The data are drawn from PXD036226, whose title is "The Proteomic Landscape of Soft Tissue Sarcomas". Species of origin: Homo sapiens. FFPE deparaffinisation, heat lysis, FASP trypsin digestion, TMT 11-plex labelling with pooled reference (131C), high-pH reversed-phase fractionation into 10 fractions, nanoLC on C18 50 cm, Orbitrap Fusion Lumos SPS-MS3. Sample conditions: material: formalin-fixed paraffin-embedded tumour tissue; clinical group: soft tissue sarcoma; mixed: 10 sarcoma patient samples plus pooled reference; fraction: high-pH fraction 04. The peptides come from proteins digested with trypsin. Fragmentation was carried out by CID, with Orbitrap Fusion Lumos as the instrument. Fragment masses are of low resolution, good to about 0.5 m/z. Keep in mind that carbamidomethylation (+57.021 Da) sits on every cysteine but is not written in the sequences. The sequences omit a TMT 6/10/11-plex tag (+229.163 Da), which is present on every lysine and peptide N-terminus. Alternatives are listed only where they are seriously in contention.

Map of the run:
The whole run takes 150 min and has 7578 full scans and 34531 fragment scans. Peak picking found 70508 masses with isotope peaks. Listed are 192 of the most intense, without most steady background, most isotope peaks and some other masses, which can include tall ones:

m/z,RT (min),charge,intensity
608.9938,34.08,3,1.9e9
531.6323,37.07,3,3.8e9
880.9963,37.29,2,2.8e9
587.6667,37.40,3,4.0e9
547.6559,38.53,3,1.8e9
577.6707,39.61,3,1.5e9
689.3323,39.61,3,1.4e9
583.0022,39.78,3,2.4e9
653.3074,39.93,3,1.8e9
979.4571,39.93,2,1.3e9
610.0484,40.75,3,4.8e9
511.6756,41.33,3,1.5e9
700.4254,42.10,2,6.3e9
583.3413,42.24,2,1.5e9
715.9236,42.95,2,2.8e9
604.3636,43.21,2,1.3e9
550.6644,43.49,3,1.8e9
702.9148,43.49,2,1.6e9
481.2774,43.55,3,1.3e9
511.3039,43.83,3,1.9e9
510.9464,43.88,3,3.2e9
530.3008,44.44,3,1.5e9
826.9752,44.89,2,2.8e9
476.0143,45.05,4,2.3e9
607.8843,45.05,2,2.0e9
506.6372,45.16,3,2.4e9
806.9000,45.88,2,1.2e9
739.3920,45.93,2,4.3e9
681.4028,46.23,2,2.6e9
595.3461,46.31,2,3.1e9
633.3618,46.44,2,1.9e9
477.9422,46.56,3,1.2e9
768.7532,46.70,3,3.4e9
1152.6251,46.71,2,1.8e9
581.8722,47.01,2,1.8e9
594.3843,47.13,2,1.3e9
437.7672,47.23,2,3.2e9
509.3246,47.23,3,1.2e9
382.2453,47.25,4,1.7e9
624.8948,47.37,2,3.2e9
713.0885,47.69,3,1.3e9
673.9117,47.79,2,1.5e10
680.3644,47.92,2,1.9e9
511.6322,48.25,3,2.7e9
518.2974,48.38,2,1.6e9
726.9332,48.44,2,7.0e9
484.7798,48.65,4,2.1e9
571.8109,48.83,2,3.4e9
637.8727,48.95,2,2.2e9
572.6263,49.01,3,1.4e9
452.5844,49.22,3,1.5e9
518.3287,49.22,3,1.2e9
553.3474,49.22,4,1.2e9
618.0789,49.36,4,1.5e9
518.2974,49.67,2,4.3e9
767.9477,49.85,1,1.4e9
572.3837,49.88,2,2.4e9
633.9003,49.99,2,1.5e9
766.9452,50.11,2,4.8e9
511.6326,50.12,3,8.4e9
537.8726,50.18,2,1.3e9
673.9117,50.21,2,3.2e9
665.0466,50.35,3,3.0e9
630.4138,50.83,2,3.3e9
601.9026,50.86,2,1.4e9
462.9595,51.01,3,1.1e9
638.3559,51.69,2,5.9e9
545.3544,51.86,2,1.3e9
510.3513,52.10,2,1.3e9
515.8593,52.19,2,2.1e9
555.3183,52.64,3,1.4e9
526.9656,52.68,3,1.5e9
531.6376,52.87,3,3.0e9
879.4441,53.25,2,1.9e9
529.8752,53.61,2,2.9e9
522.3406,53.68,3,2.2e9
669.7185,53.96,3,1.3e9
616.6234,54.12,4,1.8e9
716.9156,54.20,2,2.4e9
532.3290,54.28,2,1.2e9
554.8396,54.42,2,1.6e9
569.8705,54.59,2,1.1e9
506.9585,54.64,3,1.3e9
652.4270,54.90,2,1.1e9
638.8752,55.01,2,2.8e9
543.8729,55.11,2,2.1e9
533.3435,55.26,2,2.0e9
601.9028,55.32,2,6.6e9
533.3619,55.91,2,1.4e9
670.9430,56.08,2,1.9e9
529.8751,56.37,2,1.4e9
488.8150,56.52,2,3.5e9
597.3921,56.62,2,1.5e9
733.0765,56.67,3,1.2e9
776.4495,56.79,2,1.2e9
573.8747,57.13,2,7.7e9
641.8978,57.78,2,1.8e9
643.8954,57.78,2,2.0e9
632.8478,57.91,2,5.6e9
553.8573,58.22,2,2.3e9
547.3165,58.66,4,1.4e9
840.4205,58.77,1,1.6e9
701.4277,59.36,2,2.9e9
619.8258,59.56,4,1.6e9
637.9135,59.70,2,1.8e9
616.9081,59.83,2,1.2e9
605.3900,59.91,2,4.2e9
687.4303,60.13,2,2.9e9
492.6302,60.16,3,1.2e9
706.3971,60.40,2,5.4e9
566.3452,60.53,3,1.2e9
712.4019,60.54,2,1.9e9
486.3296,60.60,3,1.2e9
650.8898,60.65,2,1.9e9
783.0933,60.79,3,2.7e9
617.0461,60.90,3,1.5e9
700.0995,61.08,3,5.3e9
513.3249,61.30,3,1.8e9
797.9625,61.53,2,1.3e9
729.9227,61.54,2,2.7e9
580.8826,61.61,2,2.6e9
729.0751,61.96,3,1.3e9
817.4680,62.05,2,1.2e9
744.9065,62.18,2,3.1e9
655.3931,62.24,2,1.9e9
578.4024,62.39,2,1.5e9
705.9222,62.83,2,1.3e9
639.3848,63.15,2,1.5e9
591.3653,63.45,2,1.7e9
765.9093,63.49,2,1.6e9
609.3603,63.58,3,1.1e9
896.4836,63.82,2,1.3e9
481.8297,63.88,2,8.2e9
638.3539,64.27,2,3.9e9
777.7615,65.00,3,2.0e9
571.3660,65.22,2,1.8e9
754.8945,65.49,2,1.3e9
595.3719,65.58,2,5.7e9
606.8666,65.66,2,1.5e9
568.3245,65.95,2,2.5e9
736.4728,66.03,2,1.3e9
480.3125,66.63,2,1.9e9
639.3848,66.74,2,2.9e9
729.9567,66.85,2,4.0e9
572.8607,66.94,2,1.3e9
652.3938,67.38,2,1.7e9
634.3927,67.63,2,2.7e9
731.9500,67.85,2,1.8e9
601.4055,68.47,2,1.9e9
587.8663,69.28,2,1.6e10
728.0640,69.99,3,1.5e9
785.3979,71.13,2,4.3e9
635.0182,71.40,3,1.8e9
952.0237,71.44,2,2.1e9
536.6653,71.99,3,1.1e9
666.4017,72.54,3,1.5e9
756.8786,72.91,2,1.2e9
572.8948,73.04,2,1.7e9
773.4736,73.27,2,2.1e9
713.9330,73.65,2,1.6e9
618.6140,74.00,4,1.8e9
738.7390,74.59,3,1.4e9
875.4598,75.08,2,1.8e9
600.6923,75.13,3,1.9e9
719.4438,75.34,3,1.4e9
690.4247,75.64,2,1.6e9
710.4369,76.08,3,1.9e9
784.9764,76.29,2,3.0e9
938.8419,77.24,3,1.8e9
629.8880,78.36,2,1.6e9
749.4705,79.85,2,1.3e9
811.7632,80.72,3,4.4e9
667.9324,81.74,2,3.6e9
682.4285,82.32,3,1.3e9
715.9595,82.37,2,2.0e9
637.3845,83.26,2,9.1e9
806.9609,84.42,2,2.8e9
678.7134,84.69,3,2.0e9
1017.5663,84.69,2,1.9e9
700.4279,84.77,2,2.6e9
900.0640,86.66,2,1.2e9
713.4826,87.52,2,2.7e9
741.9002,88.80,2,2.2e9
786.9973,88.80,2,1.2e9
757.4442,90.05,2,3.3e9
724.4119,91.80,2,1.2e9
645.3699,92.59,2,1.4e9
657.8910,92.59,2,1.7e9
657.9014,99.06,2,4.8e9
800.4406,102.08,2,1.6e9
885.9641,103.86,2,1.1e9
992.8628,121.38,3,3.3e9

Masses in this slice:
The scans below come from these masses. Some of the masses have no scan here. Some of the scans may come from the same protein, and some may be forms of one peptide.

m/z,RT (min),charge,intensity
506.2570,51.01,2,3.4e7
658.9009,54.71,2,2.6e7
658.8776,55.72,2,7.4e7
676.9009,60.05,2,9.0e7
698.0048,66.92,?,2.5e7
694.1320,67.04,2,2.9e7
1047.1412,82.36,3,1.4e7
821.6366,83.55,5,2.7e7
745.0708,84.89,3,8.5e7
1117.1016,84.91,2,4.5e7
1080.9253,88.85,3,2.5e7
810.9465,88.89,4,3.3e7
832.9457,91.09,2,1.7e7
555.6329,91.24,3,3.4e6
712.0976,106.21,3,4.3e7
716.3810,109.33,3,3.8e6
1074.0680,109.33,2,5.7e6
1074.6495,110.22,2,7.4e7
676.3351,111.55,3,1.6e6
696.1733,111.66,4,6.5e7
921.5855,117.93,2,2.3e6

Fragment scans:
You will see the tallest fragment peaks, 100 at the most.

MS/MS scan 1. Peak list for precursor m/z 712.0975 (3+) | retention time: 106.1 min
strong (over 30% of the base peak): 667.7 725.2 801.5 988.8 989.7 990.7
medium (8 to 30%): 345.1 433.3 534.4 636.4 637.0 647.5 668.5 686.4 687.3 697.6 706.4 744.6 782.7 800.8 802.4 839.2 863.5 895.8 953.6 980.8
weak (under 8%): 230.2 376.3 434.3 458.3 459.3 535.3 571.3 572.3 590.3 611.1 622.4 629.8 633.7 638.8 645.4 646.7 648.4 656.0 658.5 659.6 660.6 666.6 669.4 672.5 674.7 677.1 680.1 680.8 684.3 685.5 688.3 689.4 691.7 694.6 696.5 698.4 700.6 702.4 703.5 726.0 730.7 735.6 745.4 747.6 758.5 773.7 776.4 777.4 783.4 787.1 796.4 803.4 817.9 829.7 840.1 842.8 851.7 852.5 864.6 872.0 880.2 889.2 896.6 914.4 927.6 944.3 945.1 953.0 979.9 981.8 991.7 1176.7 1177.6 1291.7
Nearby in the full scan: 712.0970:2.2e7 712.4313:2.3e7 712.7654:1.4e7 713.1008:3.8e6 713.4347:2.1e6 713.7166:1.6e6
Fragment annotation: 376.3 (y1 +K), 433.3 (y2 +G), 534.4 (y3 +T), 647.5 (y4 +L), 776.4 (y5 +E), 863.5 (y6 +S), 611.1 (y7^2 +K), 667.7 (y8^2 +L), 725.2 (y9^2 +D), 782.7 (y10^2 +D), 839.2 (y11^2 +L), 895.8 (y12^2 +L), 345.1 (b1 +D), 458.3 (b2 +L), 571.3 (b3 +L), 686.4 (b4 +D), 801.5 (b5 +D), 636.4 (b7^2 +LK), 680.1 (b8^2 +S), 744.6 (b9^2 +E), 800.8 (b10^2 +L), 783.4 (b5-H2O), 706.4 (p-H2O^3), 434.3 (y2 iso1), 459.3 (b2 iso1), 535.3 (y3 iso1), 572.3 (b3 iso1), 648.4 (y4 iso1), 687.3 (b4 iso1), 802.4 (b5 iso1), 864.6 (y6 iso1)
ID: DLLDDLKSELTGK (prob. 99%)
Protein: Annexin A5 (ANXA5, P08758)

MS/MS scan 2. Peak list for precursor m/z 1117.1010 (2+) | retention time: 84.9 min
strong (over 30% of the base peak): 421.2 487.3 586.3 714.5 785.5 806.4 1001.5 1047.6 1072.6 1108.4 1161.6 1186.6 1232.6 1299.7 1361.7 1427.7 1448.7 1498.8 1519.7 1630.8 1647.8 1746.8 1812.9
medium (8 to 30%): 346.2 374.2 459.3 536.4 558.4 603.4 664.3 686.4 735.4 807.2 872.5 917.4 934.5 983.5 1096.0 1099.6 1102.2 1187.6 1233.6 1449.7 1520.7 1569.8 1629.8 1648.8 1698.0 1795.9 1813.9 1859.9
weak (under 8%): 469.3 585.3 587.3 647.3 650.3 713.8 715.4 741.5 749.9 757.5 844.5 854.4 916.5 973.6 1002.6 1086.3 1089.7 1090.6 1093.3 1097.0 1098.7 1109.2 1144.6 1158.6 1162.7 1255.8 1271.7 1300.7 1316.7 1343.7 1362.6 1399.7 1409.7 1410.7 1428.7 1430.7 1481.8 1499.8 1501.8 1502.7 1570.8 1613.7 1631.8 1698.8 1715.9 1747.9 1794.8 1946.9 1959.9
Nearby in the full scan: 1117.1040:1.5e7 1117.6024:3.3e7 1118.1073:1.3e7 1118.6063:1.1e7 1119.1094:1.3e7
Fragment annotation: 421.2 (y3 +FVR), 536.4 (y4 +D), 664.3 (y5 +Q), 735.4 (y6 +A), 806.4 (y7 +A), 934.5 (y8 +Q), 1047.6 (y9 +L), 1161.6 (y10 +N), 1232.6 (y11 +A), 1361.7 (y12 +E), 1448.7 (y13 +S), 1519.7 (y14 +A), 1647.8 (y15 +Q), 1746.8 (y16 +V), 1859.9 (y17 +L), 1946.9 (y18 +S), 374.2 (b2 +GS), 487.3 (b3 +L), 586.3 (b4 +V), 714.5 (b5 +Q), 785.5 (b6 +A), 872.5 (b7 +S), 1001.5 (b8 +E), 1072.6 (b9 +A), 1186.6 (b10 +N), 1299.7 (b11 +L), 1427.7 (b12 +Q), 1498.8 (b13 +A), 1569.8 (b14 +A), 1698.0 (b15 +Q), 1812.9 (b16 +D), 1959.9 (b17 +F), 647.3 (y5-NH3), 916.5 (y8-H2O), 917.4 (y8-NH3), 1144.6 (y10-NH3), 1343.7 (y12-H2O), 1430.7 (y13-H2O), 1501.8 (y14-H2O), 1502.7 (y14-NH3), 1629.8 (y15-H2O), 1630.8 (y15-NH3), 469.3 (b3-H2O), 854.4 (b7-H2O), 983.5 (b8-H2O), 1409.7 (b12-H2O), 1410.7 (b12-NH3), 1481.8 (b13-NH3), 1794.8 (b16-H2O), 1795.9 (b16-NH3), 346.2 (a2), 459.3 (a3), 558.4 (a4), 686.4 (a5), 757.5 (a6), 844.5 (a7), 973.6 (a8), 1158.6 (a10), 1271.7 (a11), 1399.7 (a12), 1108.4 (p-H2O^2), 587.3 (b4 iso1), 715.4 (b5 iso1), 807.2 (y7 iso1), 1002.6 (b8 iso1), 1162.7 (y10 iso1), 1187.6 (b10 iso1), 1233.6 (y11 iso1), 1300.7 (b11 iso1), 1362.6 (y12 iso1), 1428.7 (b12 iso1), 1449.7 (y13 iso1), 1499.8 (b13 iso1), 1520.7 (y14 iso1), 1570.8 (b14 iso1), 1631.8 (y15-NH3 iso1), 1648.8 (y15 iso1), 1698.8 (b15 iso1), 1747.9 (y16 iso1), 1813.9 (b16 iso1)
ID: GSLVQASEANLQAAQDFVR (prob. 99%)
Protein: Inter-alpha-trypsin inhibitor heavy chain H1 (ITIH1, P19827)

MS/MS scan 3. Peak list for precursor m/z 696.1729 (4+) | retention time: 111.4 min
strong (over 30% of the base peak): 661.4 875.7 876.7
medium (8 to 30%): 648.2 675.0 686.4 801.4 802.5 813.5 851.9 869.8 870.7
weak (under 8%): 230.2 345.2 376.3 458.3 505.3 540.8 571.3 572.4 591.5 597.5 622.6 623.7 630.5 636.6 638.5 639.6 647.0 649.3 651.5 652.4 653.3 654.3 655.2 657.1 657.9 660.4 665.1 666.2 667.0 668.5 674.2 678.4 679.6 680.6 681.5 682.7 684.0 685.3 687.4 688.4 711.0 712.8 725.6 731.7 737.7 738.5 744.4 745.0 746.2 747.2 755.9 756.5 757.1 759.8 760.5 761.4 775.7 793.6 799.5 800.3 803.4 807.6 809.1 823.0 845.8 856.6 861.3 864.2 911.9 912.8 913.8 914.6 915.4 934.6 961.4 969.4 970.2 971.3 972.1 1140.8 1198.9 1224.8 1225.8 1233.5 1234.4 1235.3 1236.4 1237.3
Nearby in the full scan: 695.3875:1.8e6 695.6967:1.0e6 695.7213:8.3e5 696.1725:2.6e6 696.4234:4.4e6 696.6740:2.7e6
Fragment annotation: no assignments
ID: unidentified

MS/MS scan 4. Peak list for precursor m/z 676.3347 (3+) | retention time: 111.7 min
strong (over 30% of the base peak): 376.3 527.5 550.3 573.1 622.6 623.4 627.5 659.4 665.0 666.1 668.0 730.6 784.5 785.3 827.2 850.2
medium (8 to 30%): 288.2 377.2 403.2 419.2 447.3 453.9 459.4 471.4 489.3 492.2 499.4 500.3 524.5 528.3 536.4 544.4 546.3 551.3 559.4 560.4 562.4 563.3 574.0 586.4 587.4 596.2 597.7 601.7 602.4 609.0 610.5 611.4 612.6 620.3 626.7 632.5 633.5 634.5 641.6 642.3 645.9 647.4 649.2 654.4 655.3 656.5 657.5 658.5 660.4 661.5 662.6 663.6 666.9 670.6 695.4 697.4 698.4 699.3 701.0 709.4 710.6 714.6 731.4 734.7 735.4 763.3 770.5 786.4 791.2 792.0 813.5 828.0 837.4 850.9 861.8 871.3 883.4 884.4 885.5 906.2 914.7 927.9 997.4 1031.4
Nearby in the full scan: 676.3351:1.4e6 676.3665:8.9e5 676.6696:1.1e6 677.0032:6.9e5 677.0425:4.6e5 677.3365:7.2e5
Fragment annotation: 288.2 (y2 +LR), 403.2 (y3 +D), 550.3 (y4 +F), 697.4 (y5 +F), 784.5 (y6 +S), 883.4 (y7 +V), 489.3 (b2 +QM), 546.3 (b3 +G), 709.4 (b4 +Y), 837.4 (b5 +Q), 997.4 (b6 +C), 573.1 (b7^2 +F), 622.6 (b8^2 +V), 730.6 (b10-H2O^2), 551.3 (y4 iso1)
ID: QMGYQCFVSFFDLR (prob. 90%)
Protein: Eukaryotic translation initiation factor 3 subunit I (EIF3I, Q13347)

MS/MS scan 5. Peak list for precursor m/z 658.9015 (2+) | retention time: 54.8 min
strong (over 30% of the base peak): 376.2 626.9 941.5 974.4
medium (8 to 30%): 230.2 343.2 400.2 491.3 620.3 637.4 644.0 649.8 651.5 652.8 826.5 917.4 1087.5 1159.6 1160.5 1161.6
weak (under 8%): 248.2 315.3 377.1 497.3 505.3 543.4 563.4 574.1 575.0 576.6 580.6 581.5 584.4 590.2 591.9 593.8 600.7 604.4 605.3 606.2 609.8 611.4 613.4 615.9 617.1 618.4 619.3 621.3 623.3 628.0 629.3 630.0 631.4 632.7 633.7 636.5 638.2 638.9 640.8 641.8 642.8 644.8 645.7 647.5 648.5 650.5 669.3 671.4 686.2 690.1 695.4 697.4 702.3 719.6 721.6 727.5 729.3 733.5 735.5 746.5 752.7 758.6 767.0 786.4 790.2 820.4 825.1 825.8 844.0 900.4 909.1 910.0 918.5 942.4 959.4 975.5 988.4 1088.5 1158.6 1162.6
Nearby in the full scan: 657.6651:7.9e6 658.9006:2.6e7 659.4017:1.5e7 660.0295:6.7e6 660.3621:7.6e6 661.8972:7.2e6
Fragment annotation: 376.2 (y1 +K), 491.3 (y2 +D), 620.3 (y3 +E), 820.4 (y5 +SI), 917.4 (y6 +P), 974.4 (y7 +G), 343.2 (b1 +L), 400.2 (b2 +G), 497.3 (b3 +P), 584.4 (b4 +S), 697.4 (b5 +I), 826.5 (b6 +E), 941.5 (b7 +D), 900.4 (y6-NH3), 315.3 (a1), 649.8 (p-H2O^2), 377.1 (y1 iso1), 621.3 (y3 iso1), 918.5 (y6 iso1), 942.4 (b7 iso1), 975.5 (y7 iso1)
ID: LGPSIEDK (prob. 99%)
Protein: EH domain-binding protein 1-like protein 1 (EHBP1L1, Q8N3D4)

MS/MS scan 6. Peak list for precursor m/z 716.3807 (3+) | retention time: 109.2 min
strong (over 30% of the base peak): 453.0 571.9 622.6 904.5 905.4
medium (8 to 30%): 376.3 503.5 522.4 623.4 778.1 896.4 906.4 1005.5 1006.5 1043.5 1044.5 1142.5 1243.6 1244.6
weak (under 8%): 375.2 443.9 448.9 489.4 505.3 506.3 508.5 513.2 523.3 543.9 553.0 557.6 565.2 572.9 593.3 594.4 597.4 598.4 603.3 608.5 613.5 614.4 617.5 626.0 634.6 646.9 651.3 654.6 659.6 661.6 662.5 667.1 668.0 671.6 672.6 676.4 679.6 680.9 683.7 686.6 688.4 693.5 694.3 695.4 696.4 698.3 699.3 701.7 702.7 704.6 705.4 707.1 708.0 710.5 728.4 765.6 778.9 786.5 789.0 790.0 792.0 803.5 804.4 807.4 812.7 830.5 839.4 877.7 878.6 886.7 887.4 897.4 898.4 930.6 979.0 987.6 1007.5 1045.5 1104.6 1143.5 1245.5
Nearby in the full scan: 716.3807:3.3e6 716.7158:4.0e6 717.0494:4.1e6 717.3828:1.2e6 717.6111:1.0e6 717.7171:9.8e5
Fragment annotation: 375.2 (y3 +SIR), 506.3 (y4 +M), 593.3 (y5 +S), 694.3 (y6 +T), 807.4 (y7 +L), 904.5 (y8 +P), 453.0 (y8^2), 1005.5 (y9 +T), 503.5 (y9^2), 1104.6 (y10 +V), 676.4 (b4), 839.4 (b5 +Y), 896.4 (b6 +G), 1043.5 (b7 +F), 522.4 (b7^2), 1142.5 (b8 +V), 571.9 (b8^2), 1243.6 (b9 +T), 622.6 (b9^2), 778.1 (b12^2 +PLT), 897.4 (b6 iso1), 905.4 (y8 iso1), 1006.5 (y9 iso1), 1044.5 (b7 iso1), 1143.5 (b8 iso1), 1244.6 (b9 iso1)
ID: MSLDYGFVTPLTSMSIR (prob. 99%)
Protein: Inter-alpha-trypsin inhibitor heavy chain H1 (ITIH1, P19827)

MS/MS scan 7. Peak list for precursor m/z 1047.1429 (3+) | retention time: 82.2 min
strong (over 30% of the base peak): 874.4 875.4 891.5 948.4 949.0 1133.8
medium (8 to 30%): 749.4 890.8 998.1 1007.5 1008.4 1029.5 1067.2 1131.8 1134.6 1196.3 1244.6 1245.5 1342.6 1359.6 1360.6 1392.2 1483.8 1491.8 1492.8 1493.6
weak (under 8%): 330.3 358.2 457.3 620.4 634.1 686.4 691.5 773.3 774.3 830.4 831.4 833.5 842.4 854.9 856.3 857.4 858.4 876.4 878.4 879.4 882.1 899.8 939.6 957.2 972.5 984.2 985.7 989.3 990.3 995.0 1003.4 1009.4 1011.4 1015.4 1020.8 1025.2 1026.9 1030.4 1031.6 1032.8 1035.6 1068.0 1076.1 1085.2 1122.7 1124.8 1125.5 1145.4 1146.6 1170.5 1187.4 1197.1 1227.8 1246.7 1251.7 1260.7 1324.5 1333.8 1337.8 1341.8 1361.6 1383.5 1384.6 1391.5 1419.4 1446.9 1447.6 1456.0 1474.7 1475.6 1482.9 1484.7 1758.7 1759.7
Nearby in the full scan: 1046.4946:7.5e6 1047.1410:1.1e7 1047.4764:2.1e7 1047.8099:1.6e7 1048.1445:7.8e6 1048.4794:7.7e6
Fragment annotation: 686.4 (y5), 773.3 (y6 +S), 874.4 (y7 +T), 1244.6 (y11), 1359.6 (y12 +D), 1474.7 (y13 +D), 985.7 (y18^2), 1131.8 (y20^2 +EY), 1196.3 (y21^2 +E), 1260.7 (y22^2 +E), 1391.5 (y24^2 +VY), 358.2 (b1 +Q), 457.3 (b2 +V), 620.4 (b3 +Y), 749.4 (b4 +E), 878.4 (b5 +E), 1007.5 (b6 +E), 1170.5 (b7 +Y), 833.5 (b12^2), 890.8 (b13^2 +D), 948.4 (b14^2 +D), 998.1 (b15^2 +V), 1076.1 (b17^2 +VG), 1133.8 (b18^2 +D), 857.4 (y7-NH3), 972.5 (y8-NH3), 1029.5 (y9-NH3), 330.3 (a1), 1067.2 (y19^2 or b17-H2O^2), 774.3 (y6 iso1), 858.4 (y7-NH3 iso1), 879.4 (b5 iso1), 1008.4 (b6 iso1), 1030.4 (y9-NH3 iso1), 1245.5 (y11 iso1), 1360.6 (y12 iso1), 1475.6 (y13 iso1)
ID: QVYEEEYGSSLEDDVVGDTSGYYQR, carrying a sodium ion in place of a proton (+21.982 Da) at an undetermined site (prob. 90%)
Protein: Annexin A5 (ANXA5, P08758)

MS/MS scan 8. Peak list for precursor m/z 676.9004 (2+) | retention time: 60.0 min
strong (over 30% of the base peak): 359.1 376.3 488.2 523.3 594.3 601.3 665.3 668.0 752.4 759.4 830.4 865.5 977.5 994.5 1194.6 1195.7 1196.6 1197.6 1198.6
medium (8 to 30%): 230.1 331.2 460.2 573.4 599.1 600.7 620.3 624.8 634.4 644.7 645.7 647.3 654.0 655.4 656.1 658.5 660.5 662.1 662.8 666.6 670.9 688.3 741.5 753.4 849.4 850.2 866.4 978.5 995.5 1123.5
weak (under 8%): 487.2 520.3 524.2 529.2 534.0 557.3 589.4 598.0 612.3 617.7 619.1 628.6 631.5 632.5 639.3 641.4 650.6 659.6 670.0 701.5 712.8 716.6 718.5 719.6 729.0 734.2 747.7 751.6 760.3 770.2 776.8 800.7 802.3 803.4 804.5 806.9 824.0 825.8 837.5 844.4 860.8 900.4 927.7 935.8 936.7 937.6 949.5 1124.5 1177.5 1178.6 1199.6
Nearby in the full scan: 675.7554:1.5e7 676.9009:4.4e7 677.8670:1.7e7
Fragment annotation: 376.3 (y1 +K), 523.3 (y2 +F), 594.3 (y3 +A), 665.3 (y4 +A), 752.4 (y5 +S), 865.5 (y6 +I), 994.5 (y7 +E), 359.1 (b1 +Q(+0.98)), 488.2 (b2 +E), 601.3 (b3 +I), 688.3 (b4 +S), 759.4 (b5 +A), 830.4 (b6 +A), 977.5 (b7 +F), 741.5 (b5-H2O), 331.2 (a1), 460.2 (a2), 573.4 (a3), 949.5 (a7), 668.0 (p-H2O^2), 524.2 (y2 iso1), 753.4 (y5 iso1), 760.3 (b5 iso1), 866.4 (y6 iso1), 978.5 (b7 iso1), 995.5 (y7 iso1)
ID: Q(+0.98)EISAAFK (prob. 99%)
Protein: Annexin A5 (ANXA5, P08758)

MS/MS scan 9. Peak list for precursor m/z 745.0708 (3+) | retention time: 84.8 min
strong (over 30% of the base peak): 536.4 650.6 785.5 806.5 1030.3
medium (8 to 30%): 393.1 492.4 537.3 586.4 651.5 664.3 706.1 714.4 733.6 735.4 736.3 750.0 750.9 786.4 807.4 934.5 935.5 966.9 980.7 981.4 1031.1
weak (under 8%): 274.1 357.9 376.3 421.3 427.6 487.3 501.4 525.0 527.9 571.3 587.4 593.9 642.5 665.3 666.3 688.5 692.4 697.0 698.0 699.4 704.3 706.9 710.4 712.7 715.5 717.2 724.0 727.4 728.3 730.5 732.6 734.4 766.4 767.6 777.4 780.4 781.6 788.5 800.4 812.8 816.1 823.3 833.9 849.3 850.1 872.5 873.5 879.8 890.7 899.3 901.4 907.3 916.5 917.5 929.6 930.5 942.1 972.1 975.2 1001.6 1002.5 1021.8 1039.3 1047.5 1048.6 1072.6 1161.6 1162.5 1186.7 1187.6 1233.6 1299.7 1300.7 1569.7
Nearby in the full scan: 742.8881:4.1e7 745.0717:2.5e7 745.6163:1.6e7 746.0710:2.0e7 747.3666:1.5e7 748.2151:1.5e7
Same neutral mass as scan 2, in a different charge state and at about the same time. Recurring here: that scan's y3, y4, y5, y6, y7, y8, y9 and y10.
Fragment annotation: 274.1 (y2 +VR), 421.3 (y3 +F), 536.4 (y4 +D), 664.3 (y5 +Q), 735.4 (y6 +A), 806.5 (y7 +A), 934.5 (y8 +Q), 1047.5 (y9 +L), 1161.6 (y10 +N), 487.3 (b3 +GSL), 586.4 (b4 +V), 872.5 (b7 +QAS), 1001.6 (b8 +E), 1072.6 (b9 +A), 1186.7 (b10 +N), 593.9 (b10^2), 1299.7 (b11 +L), 650.6 (b11^2), 750.0 (b13^2 +QA), 980.7 (b17^2), 1030.3 (b18^2 +V), 916.5 (y8-H2O), 917.5 (y8-NH3), 714.4 (b5 or b12^2), 785.5 (b6 or b14^2), 537.3 (y4 iso1), 665.3 (y5 iso1), 736.3 (y6 iso1), 807.4 (y7 iso1), 935.5 (y8 iso1), 1002.5 (b8 iso1), 1162.5 (y10 iso1), 1187.6 (b10 iso1), 1300.7 (b11 iso1)
ID: GSLVQASEANLQAAQDFVR (prob. 99%)
Protein: Inter-alpha-trypsin inhibitor heavy chain H1 (ITIH1, P19827)

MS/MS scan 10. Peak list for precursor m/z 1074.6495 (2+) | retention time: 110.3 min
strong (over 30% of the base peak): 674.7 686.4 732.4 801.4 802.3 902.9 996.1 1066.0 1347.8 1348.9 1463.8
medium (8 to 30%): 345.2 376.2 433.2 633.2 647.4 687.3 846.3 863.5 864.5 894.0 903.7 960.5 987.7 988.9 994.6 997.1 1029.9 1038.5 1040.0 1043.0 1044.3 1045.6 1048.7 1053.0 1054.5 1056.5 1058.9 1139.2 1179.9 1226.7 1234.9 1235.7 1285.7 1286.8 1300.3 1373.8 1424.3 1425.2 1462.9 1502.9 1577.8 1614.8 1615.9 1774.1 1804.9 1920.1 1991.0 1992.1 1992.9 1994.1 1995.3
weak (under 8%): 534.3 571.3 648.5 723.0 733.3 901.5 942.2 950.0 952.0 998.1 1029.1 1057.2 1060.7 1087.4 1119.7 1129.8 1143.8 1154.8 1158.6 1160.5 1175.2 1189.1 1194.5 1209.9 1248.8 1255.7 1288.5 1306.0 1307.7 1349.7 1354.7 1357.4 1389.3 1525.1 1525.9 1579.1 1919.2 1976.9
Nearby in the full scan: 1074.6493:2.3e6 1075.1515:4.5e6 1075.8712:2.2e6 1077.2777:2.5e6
Fragment annotation: no assignments
ID: unidentified

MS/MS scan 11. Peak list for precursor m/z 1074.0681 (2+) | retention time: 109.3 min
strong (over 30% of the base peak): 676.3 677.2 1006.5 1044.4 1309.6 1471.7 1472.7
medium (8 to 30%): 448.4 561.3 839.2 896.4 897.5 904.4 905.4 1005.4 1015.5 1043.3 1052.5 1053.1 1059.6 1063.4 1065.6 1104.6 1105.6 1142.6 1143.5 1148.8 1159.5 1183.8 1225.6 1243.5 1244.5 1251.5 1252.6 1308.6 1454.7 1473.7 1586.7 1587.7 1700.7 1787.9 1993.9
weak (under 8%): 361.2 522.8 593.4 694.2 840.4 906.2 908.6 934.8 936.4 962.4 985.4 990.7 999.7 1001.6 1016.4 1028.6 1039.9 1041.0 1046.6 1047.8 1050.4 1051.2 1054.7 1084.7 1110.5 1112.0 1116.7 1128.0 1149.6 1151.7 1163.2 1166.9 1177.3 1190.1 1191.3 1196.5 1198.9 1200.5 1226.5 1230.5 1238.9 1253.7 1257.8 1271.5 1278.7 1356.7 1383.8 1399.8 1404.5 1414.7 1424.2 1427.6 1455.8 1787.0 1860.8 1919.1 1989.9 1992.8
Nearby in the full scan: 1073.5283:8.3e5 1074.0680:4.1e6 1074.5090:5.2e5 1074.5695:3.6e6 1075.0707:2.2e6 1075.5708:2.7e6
Same neutral mass as scan 6, in a different charge state and at about the same time. Recurring here: scan 6's b5, b6, b8, b9, y6, y8, y9 and y10.
Fragment annotation: 694.2 (y6), 904.4 (y8 +PL), 1005.4 (y9 +T), 1104.6 (y10 +V), 1308.6 (y12 +GF), 1471.7 (y13 +Y), 1586.7 (y14 +D), 1787.0 (y16 +SL), 361.2 (b1 +M), 561.3 (b3 +SL), 676.3 (b4 +D), 839.2 (b5 +Y), 896.4 (b6 +G), 1142.6 (b8 +FV), 1243.5 (b9 +T), 1454.7 (y13-NH3), 1225.6 (b9-H2O), 1015.5 (a7), 677.2 (b4 iso1), 840.4 (b5 iso1), 905.4 (y8 iso1), 1143.5 (b8 iso1), 1455.8 (y13-NH3 iso1)
ID: MSLDYGFVTPLTSMSIR (prob. 99%)
Protein: Inter-alpha-trypsin inhibitor heavy chain H1 (ITIH1, P19827)

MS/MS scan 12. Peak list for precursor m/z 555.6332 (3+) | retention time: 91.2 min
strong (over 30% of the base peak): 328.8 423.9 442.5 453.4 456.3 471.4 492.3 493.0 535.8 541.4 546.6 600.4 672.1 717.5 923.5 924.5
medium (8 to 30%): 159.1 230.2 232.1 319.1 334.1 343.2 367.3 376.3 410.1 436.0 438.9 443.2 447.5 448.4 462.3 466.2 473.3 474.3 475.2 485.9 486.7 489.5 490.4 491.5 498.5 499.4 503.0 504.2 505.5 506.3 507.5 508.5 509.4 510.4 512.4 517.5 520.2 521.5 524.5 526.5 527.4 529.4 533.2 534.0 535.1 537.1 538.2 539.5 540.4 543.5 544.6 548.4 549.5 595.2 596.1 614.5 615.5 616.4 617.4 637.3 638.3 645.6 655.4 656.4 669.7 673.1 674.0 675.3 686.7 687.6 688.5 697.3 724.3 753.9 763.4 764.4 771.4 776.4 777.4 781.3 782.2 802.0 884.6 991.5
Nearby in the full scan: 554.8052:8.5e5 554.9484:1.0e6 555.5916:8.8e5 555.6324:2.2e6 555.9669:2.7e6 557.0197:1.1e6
Fragment annotation: 232.1 (y2 +GR), 319.1 (y3 +S), 466.2 (y4 +F), 595.2 (y5 +E), 724.3 (y6 +E), 781.3 (y7 +G), 505.5 (y9^2 +DL), 771.4 (b5), 884.6 (b6 +L), 471.4 (b7^2 +G), 535.8 (b8^2 +E), 600.4 (b9^2 +E), 674.0 (b10^2 +F), 717.5 (b11^2 +S), 782.2 (y7 iso1)
ID: EALIDLGEEFSGR (prob. 90%)
Protein: Cytochrome P450 2C9 (CYP2C9, P11712) (or a close relative)

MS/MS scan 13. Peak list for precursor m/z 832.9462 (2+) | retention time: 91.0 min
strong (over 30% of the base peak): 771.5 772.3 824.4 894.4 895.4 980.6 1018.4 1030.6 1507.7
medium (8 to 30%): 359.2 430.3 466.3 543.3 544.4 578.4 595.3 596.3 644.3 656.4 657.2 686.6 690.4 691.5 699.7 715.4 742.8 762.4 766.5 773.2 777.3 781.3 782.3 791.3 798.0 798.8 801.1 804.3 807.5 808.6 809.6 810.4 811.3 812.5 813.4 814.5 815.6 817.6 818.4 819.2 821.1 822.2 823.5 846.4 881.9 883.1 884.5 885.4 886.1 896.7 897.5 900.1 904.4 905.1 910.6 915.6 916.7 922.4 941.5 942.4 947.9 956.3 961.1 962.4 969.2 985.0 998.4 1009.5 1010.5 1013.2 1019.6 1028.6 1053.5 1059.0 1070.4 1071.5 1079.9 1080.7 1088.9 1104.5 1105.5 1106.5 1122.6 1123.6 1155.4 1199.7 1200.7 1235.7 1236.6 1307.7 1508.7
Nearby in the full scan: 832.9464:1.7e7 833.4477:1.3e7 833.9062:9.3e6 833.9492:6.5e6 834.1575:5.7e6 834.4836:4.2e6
The same neutral mass as scan 12, at another charge and at about the same time. Shared peaks include scan 12's b5, b6, y4, y5 and y7.
Fragment annotation: 466.3 (y4), 595.3 (y5 +E), 781.3 (y7 +GE), 894.4 (y8 +L), 1009.5 (y9 +D), 1122.6 (y10 +I), 1235.7 (y11 +L), 359.2 (b1 +E), 430.3 (b2 +A), 543.3 (b3 +L), 656.4 (b4 +I), 771.5 (b5 +D), 884.5 (b6 +L), 941.5 (b7 +G), 1199.7 (b9 +EE), 1104.5 (y10-H2O), 824.4 (p-H2O^2), 885.4 (b6 iso1)
ID: EALIDLGEEFSGR (prob. 99%)
Protein: Cytochrome P450 2C9 (CYP2C9, P11712) (or a close relative)

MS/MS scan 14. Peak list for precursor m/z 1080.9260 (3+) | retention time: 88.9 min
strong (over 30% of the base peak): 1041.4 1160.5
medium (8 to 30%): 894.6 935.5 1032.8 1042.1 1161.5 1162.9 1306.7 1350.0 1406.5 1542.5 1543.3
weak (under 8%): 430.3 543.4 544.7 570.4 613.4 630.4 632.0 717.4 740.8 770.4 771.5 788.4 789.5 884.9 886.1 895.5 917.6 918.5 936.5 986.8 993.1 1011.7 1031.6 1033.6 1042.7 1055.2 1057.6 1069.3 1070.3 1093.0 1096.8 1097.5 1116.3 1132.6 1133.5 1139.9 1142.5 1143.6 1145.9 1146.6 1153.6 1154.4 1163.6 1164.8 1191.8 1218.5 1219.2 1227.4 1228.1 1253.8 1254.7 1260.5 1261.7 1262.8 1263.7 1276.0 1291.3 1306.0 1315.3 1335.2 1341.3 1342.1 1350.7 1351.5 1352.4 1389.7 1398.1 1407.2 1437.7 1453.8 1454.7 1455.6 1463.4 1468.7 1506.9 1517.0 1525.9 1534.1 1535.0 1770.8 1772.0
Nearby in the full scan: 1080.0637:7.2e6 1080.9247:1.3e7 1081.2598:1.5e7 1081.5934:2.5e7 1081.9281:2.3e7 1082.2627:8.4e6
Fragment annotation: 935.5 (y8), 894.6 (y15^2), 1041.4 (y18^2 +PPV), 1162.9 (y20^2 +NE), 1227.4 (y21^2 +E), 1262.8 (y22^2 +A), 1350.0 (y24^2 +SS), 1406.5 (y25^2 +L), 430.3 (b2 +SL), 543.4 (b3 +L), 630.4 (b4 +S), 788.4 (b6 +SA), 917.6 (b7 +E), 1031.6 (b8 +N), 1160.5 (b9 +E), 1453.8 (b12 +PPV), 1534.1 (b26^2), 1032.8 (y18-NH3^2), 1096.8 (y19-H2O^2), 1142.5 (b9-H2O), 936.5 (y8 iso1), 1143.6 (b9-H2O iso1), 1161.5 (b9 iso1), 1454.7 (b12 iso1)
ID: SLLSSAENEPPVPLVSNWRPPQPINNR (prob. 99%)
Protein: Carbonic anhydrase 3 (CA3, P07451)

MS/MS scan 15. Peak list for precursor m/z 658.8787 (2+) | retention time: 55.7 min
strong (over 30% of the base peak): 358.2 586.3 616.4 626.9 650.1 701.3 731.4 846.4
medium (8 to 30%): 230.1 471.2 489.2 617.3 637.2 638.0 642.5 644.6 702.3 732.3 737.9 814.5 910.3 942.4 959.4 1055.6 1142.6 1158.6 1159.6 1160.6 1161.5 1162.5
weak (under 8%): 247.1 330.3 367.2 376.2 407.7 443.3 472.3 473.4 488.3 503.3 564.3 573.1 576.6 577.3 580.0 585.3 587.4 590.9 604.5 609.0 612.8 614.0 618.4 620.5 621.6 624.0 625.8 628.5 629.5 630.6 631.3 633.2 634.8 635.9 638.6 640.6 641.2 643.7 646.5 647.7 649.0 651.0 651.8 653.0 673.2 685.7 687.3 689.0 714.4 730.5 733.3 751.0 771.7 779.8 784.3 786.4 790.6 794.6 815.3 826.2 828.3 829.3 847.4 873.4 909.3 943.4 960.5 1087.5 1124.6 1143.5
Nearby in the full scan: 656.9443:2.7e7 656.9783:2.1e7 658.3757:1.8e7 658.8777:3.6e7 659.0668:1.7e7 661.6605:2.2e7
Fragment annotation: 503.3 (y4), 616.4 (y5 +I), 731.4 (y6 +D), 846.4 (y7 +N(+0.98)), 959.4 (y8 +I), 358.2 (b1 +Q), 471.2 (b2 +I), 586.3 (b3 +N(+0.98)), 701.3 (b4 +D), 814.5 (b5 +I), 942.4 (b6 +Q), 1055.6 (b7 +L), 1142.6 (b8 +S), 1124.6 (b8-H2O), 330.3 (a1), 443.3 (a2), 650.1 (p-H2O^2), 472.3 (b2 iso1), 587.4 (b3 iso1), 617.3 (y5 iso1), 702.3 (b4 iso1), 732.3 (y6 iso1), 815.3 (b5 iso1), 847.4 (y7 iso1), 943.4 (b6 iso1), 960.5 (y8 iso1), 1143.5 (b8 iso1)
ID: QIN(+0.98)DIQLSR (prob. 99%)
Protein: Eukaryotic translation initiation factor 3 subunit I (EIF3I, Q13347)

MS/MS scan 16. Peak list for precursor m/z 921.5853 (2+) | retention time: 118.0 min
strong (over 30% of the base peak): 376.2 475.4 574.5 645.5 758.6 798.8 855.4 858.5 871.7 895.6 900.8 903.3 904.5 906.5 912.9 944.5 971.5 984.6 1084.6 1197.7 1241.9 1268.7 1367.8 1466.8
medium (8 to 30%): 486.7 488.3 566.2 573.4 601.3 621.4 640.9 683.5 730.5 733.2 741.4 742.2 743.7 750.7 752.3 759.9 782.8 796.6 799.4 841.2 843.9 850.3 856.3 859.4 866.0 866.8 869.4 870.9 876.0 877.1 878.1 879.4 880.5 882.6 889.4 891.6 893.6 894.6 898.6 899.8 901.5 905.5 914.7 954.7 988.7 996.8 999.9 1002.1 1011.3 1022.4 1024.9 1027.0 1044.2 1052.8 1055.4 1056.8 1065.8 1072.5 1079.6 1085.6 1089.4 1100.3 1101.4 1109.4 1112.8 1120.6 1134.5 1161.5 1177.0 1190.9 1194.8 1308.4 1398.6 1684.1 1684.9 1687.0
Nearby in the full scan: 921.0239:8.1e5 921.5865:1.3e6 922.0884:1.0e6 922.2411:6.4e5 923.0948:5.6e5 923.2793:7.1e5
Fragment annotation: 376.2 (y1 +K), 475.4 (y2 +V), 574.5 (y3 +V), 645.5 (y4 +A), 758.6 (y5 +L), 871.7 (y6 +L), 984.6 (y7 +L), 1112.8 (y8 +Q), 1241.9 (y9 +E), 621.4 (y9^2), 488.3 (b3 +SGN), 601.3 (b4 +L), 730.5 (b5 +E), 858.5 (b6 +Q), 971.5 (b7 +L), 1084.6 (b8 +L), 1197.7 (b9 +L), 1268.7 (b10 +A), 1367.8 (b11 +V), 1466.8 (b12 +V), 573.4 (a4), 912.9 (p-H2O^2), 859.4 (b6 iso1), 1085.6 (b8 iso1)
ID: SGNLEQLLLAVVK (prob. 99%)
Protein: Annexin A5 (ANXA5, P08758)

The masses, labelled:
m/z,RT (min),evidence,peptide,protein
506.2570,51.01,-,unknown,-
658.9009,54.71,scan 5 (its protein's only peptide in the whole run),LGPSIEDK,EHBP1L1 (rests on one peptide)
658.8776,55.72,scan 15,QIN(+0.98)DIQLSR,EIF3I
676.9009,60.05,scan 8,Q(+0.98)EISAAFK,ANXA5
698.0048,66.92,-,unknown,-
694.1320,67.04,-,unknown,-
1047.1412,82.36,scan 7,QVYEEEYGSSLEDDVVGDTSGYYQR with a sodium ion in place of a proton (+21.982 Da) (unlocalised),ANXA5
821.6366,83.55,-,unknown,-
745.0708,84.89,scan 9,GSLVQASEANLQAAQDFVR,ITIH1
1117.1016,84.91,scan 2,GSLVQASEANLQAAQDFVR,ITIH1
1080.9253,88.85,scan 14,SLLSSAENEPPVPLVSNWRPPQPINNR,CA3
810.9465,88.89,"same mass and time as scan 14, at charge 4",SLLSSAENEPPVPLVSNWRPPQPINNR,CA3
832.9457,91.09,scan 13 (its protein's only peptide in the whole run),EALIDLGEEFSGR,CYP2C9 (or a close relative) (rests on one peptide)
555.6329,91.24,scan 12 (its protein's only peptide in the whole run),EALIDLGEEFSGR,CYP2C9 (or a close relative) (rests on one peptide)
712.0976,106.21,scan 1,DLLDDLKSELTGK,ANXA5
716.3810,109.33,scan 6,MSLDYGFVTPLTSMSIR,ITIH1
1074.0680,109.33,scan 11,MSLDYGFVTPLTSMSIR,ITIH1
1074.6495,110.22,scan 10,unknown,-
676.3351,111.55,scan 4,QMGYQCFVSFFDLR,EIF3I
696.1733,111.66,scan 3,unknown,-
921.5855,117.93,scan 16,SGNLEQLLLAVVK,ANXA5

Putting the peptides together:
- Scans 1, 7, 8 and 16: 4 peptides of Annexin A5 (ANXA5, P08758). These scans cover residues 51-58, 64-76, 127-151 and 230-242 of its 320 residues.
- Scans 2, 6, 9 and 11: 2 peptides of Inter-alpha-trypsin inhibitor heavy chain H1 (ITIH1, P19827). These scans cover residues 342-360 and 596-612 of its 911 residues.
- Scans 4 and 15: 2 peptides of Eukaryotic translation initiation factor 3 subunit I (EIF3I, Q13347). These scans cover residues 115-128 and 190-198 of its 325 residues.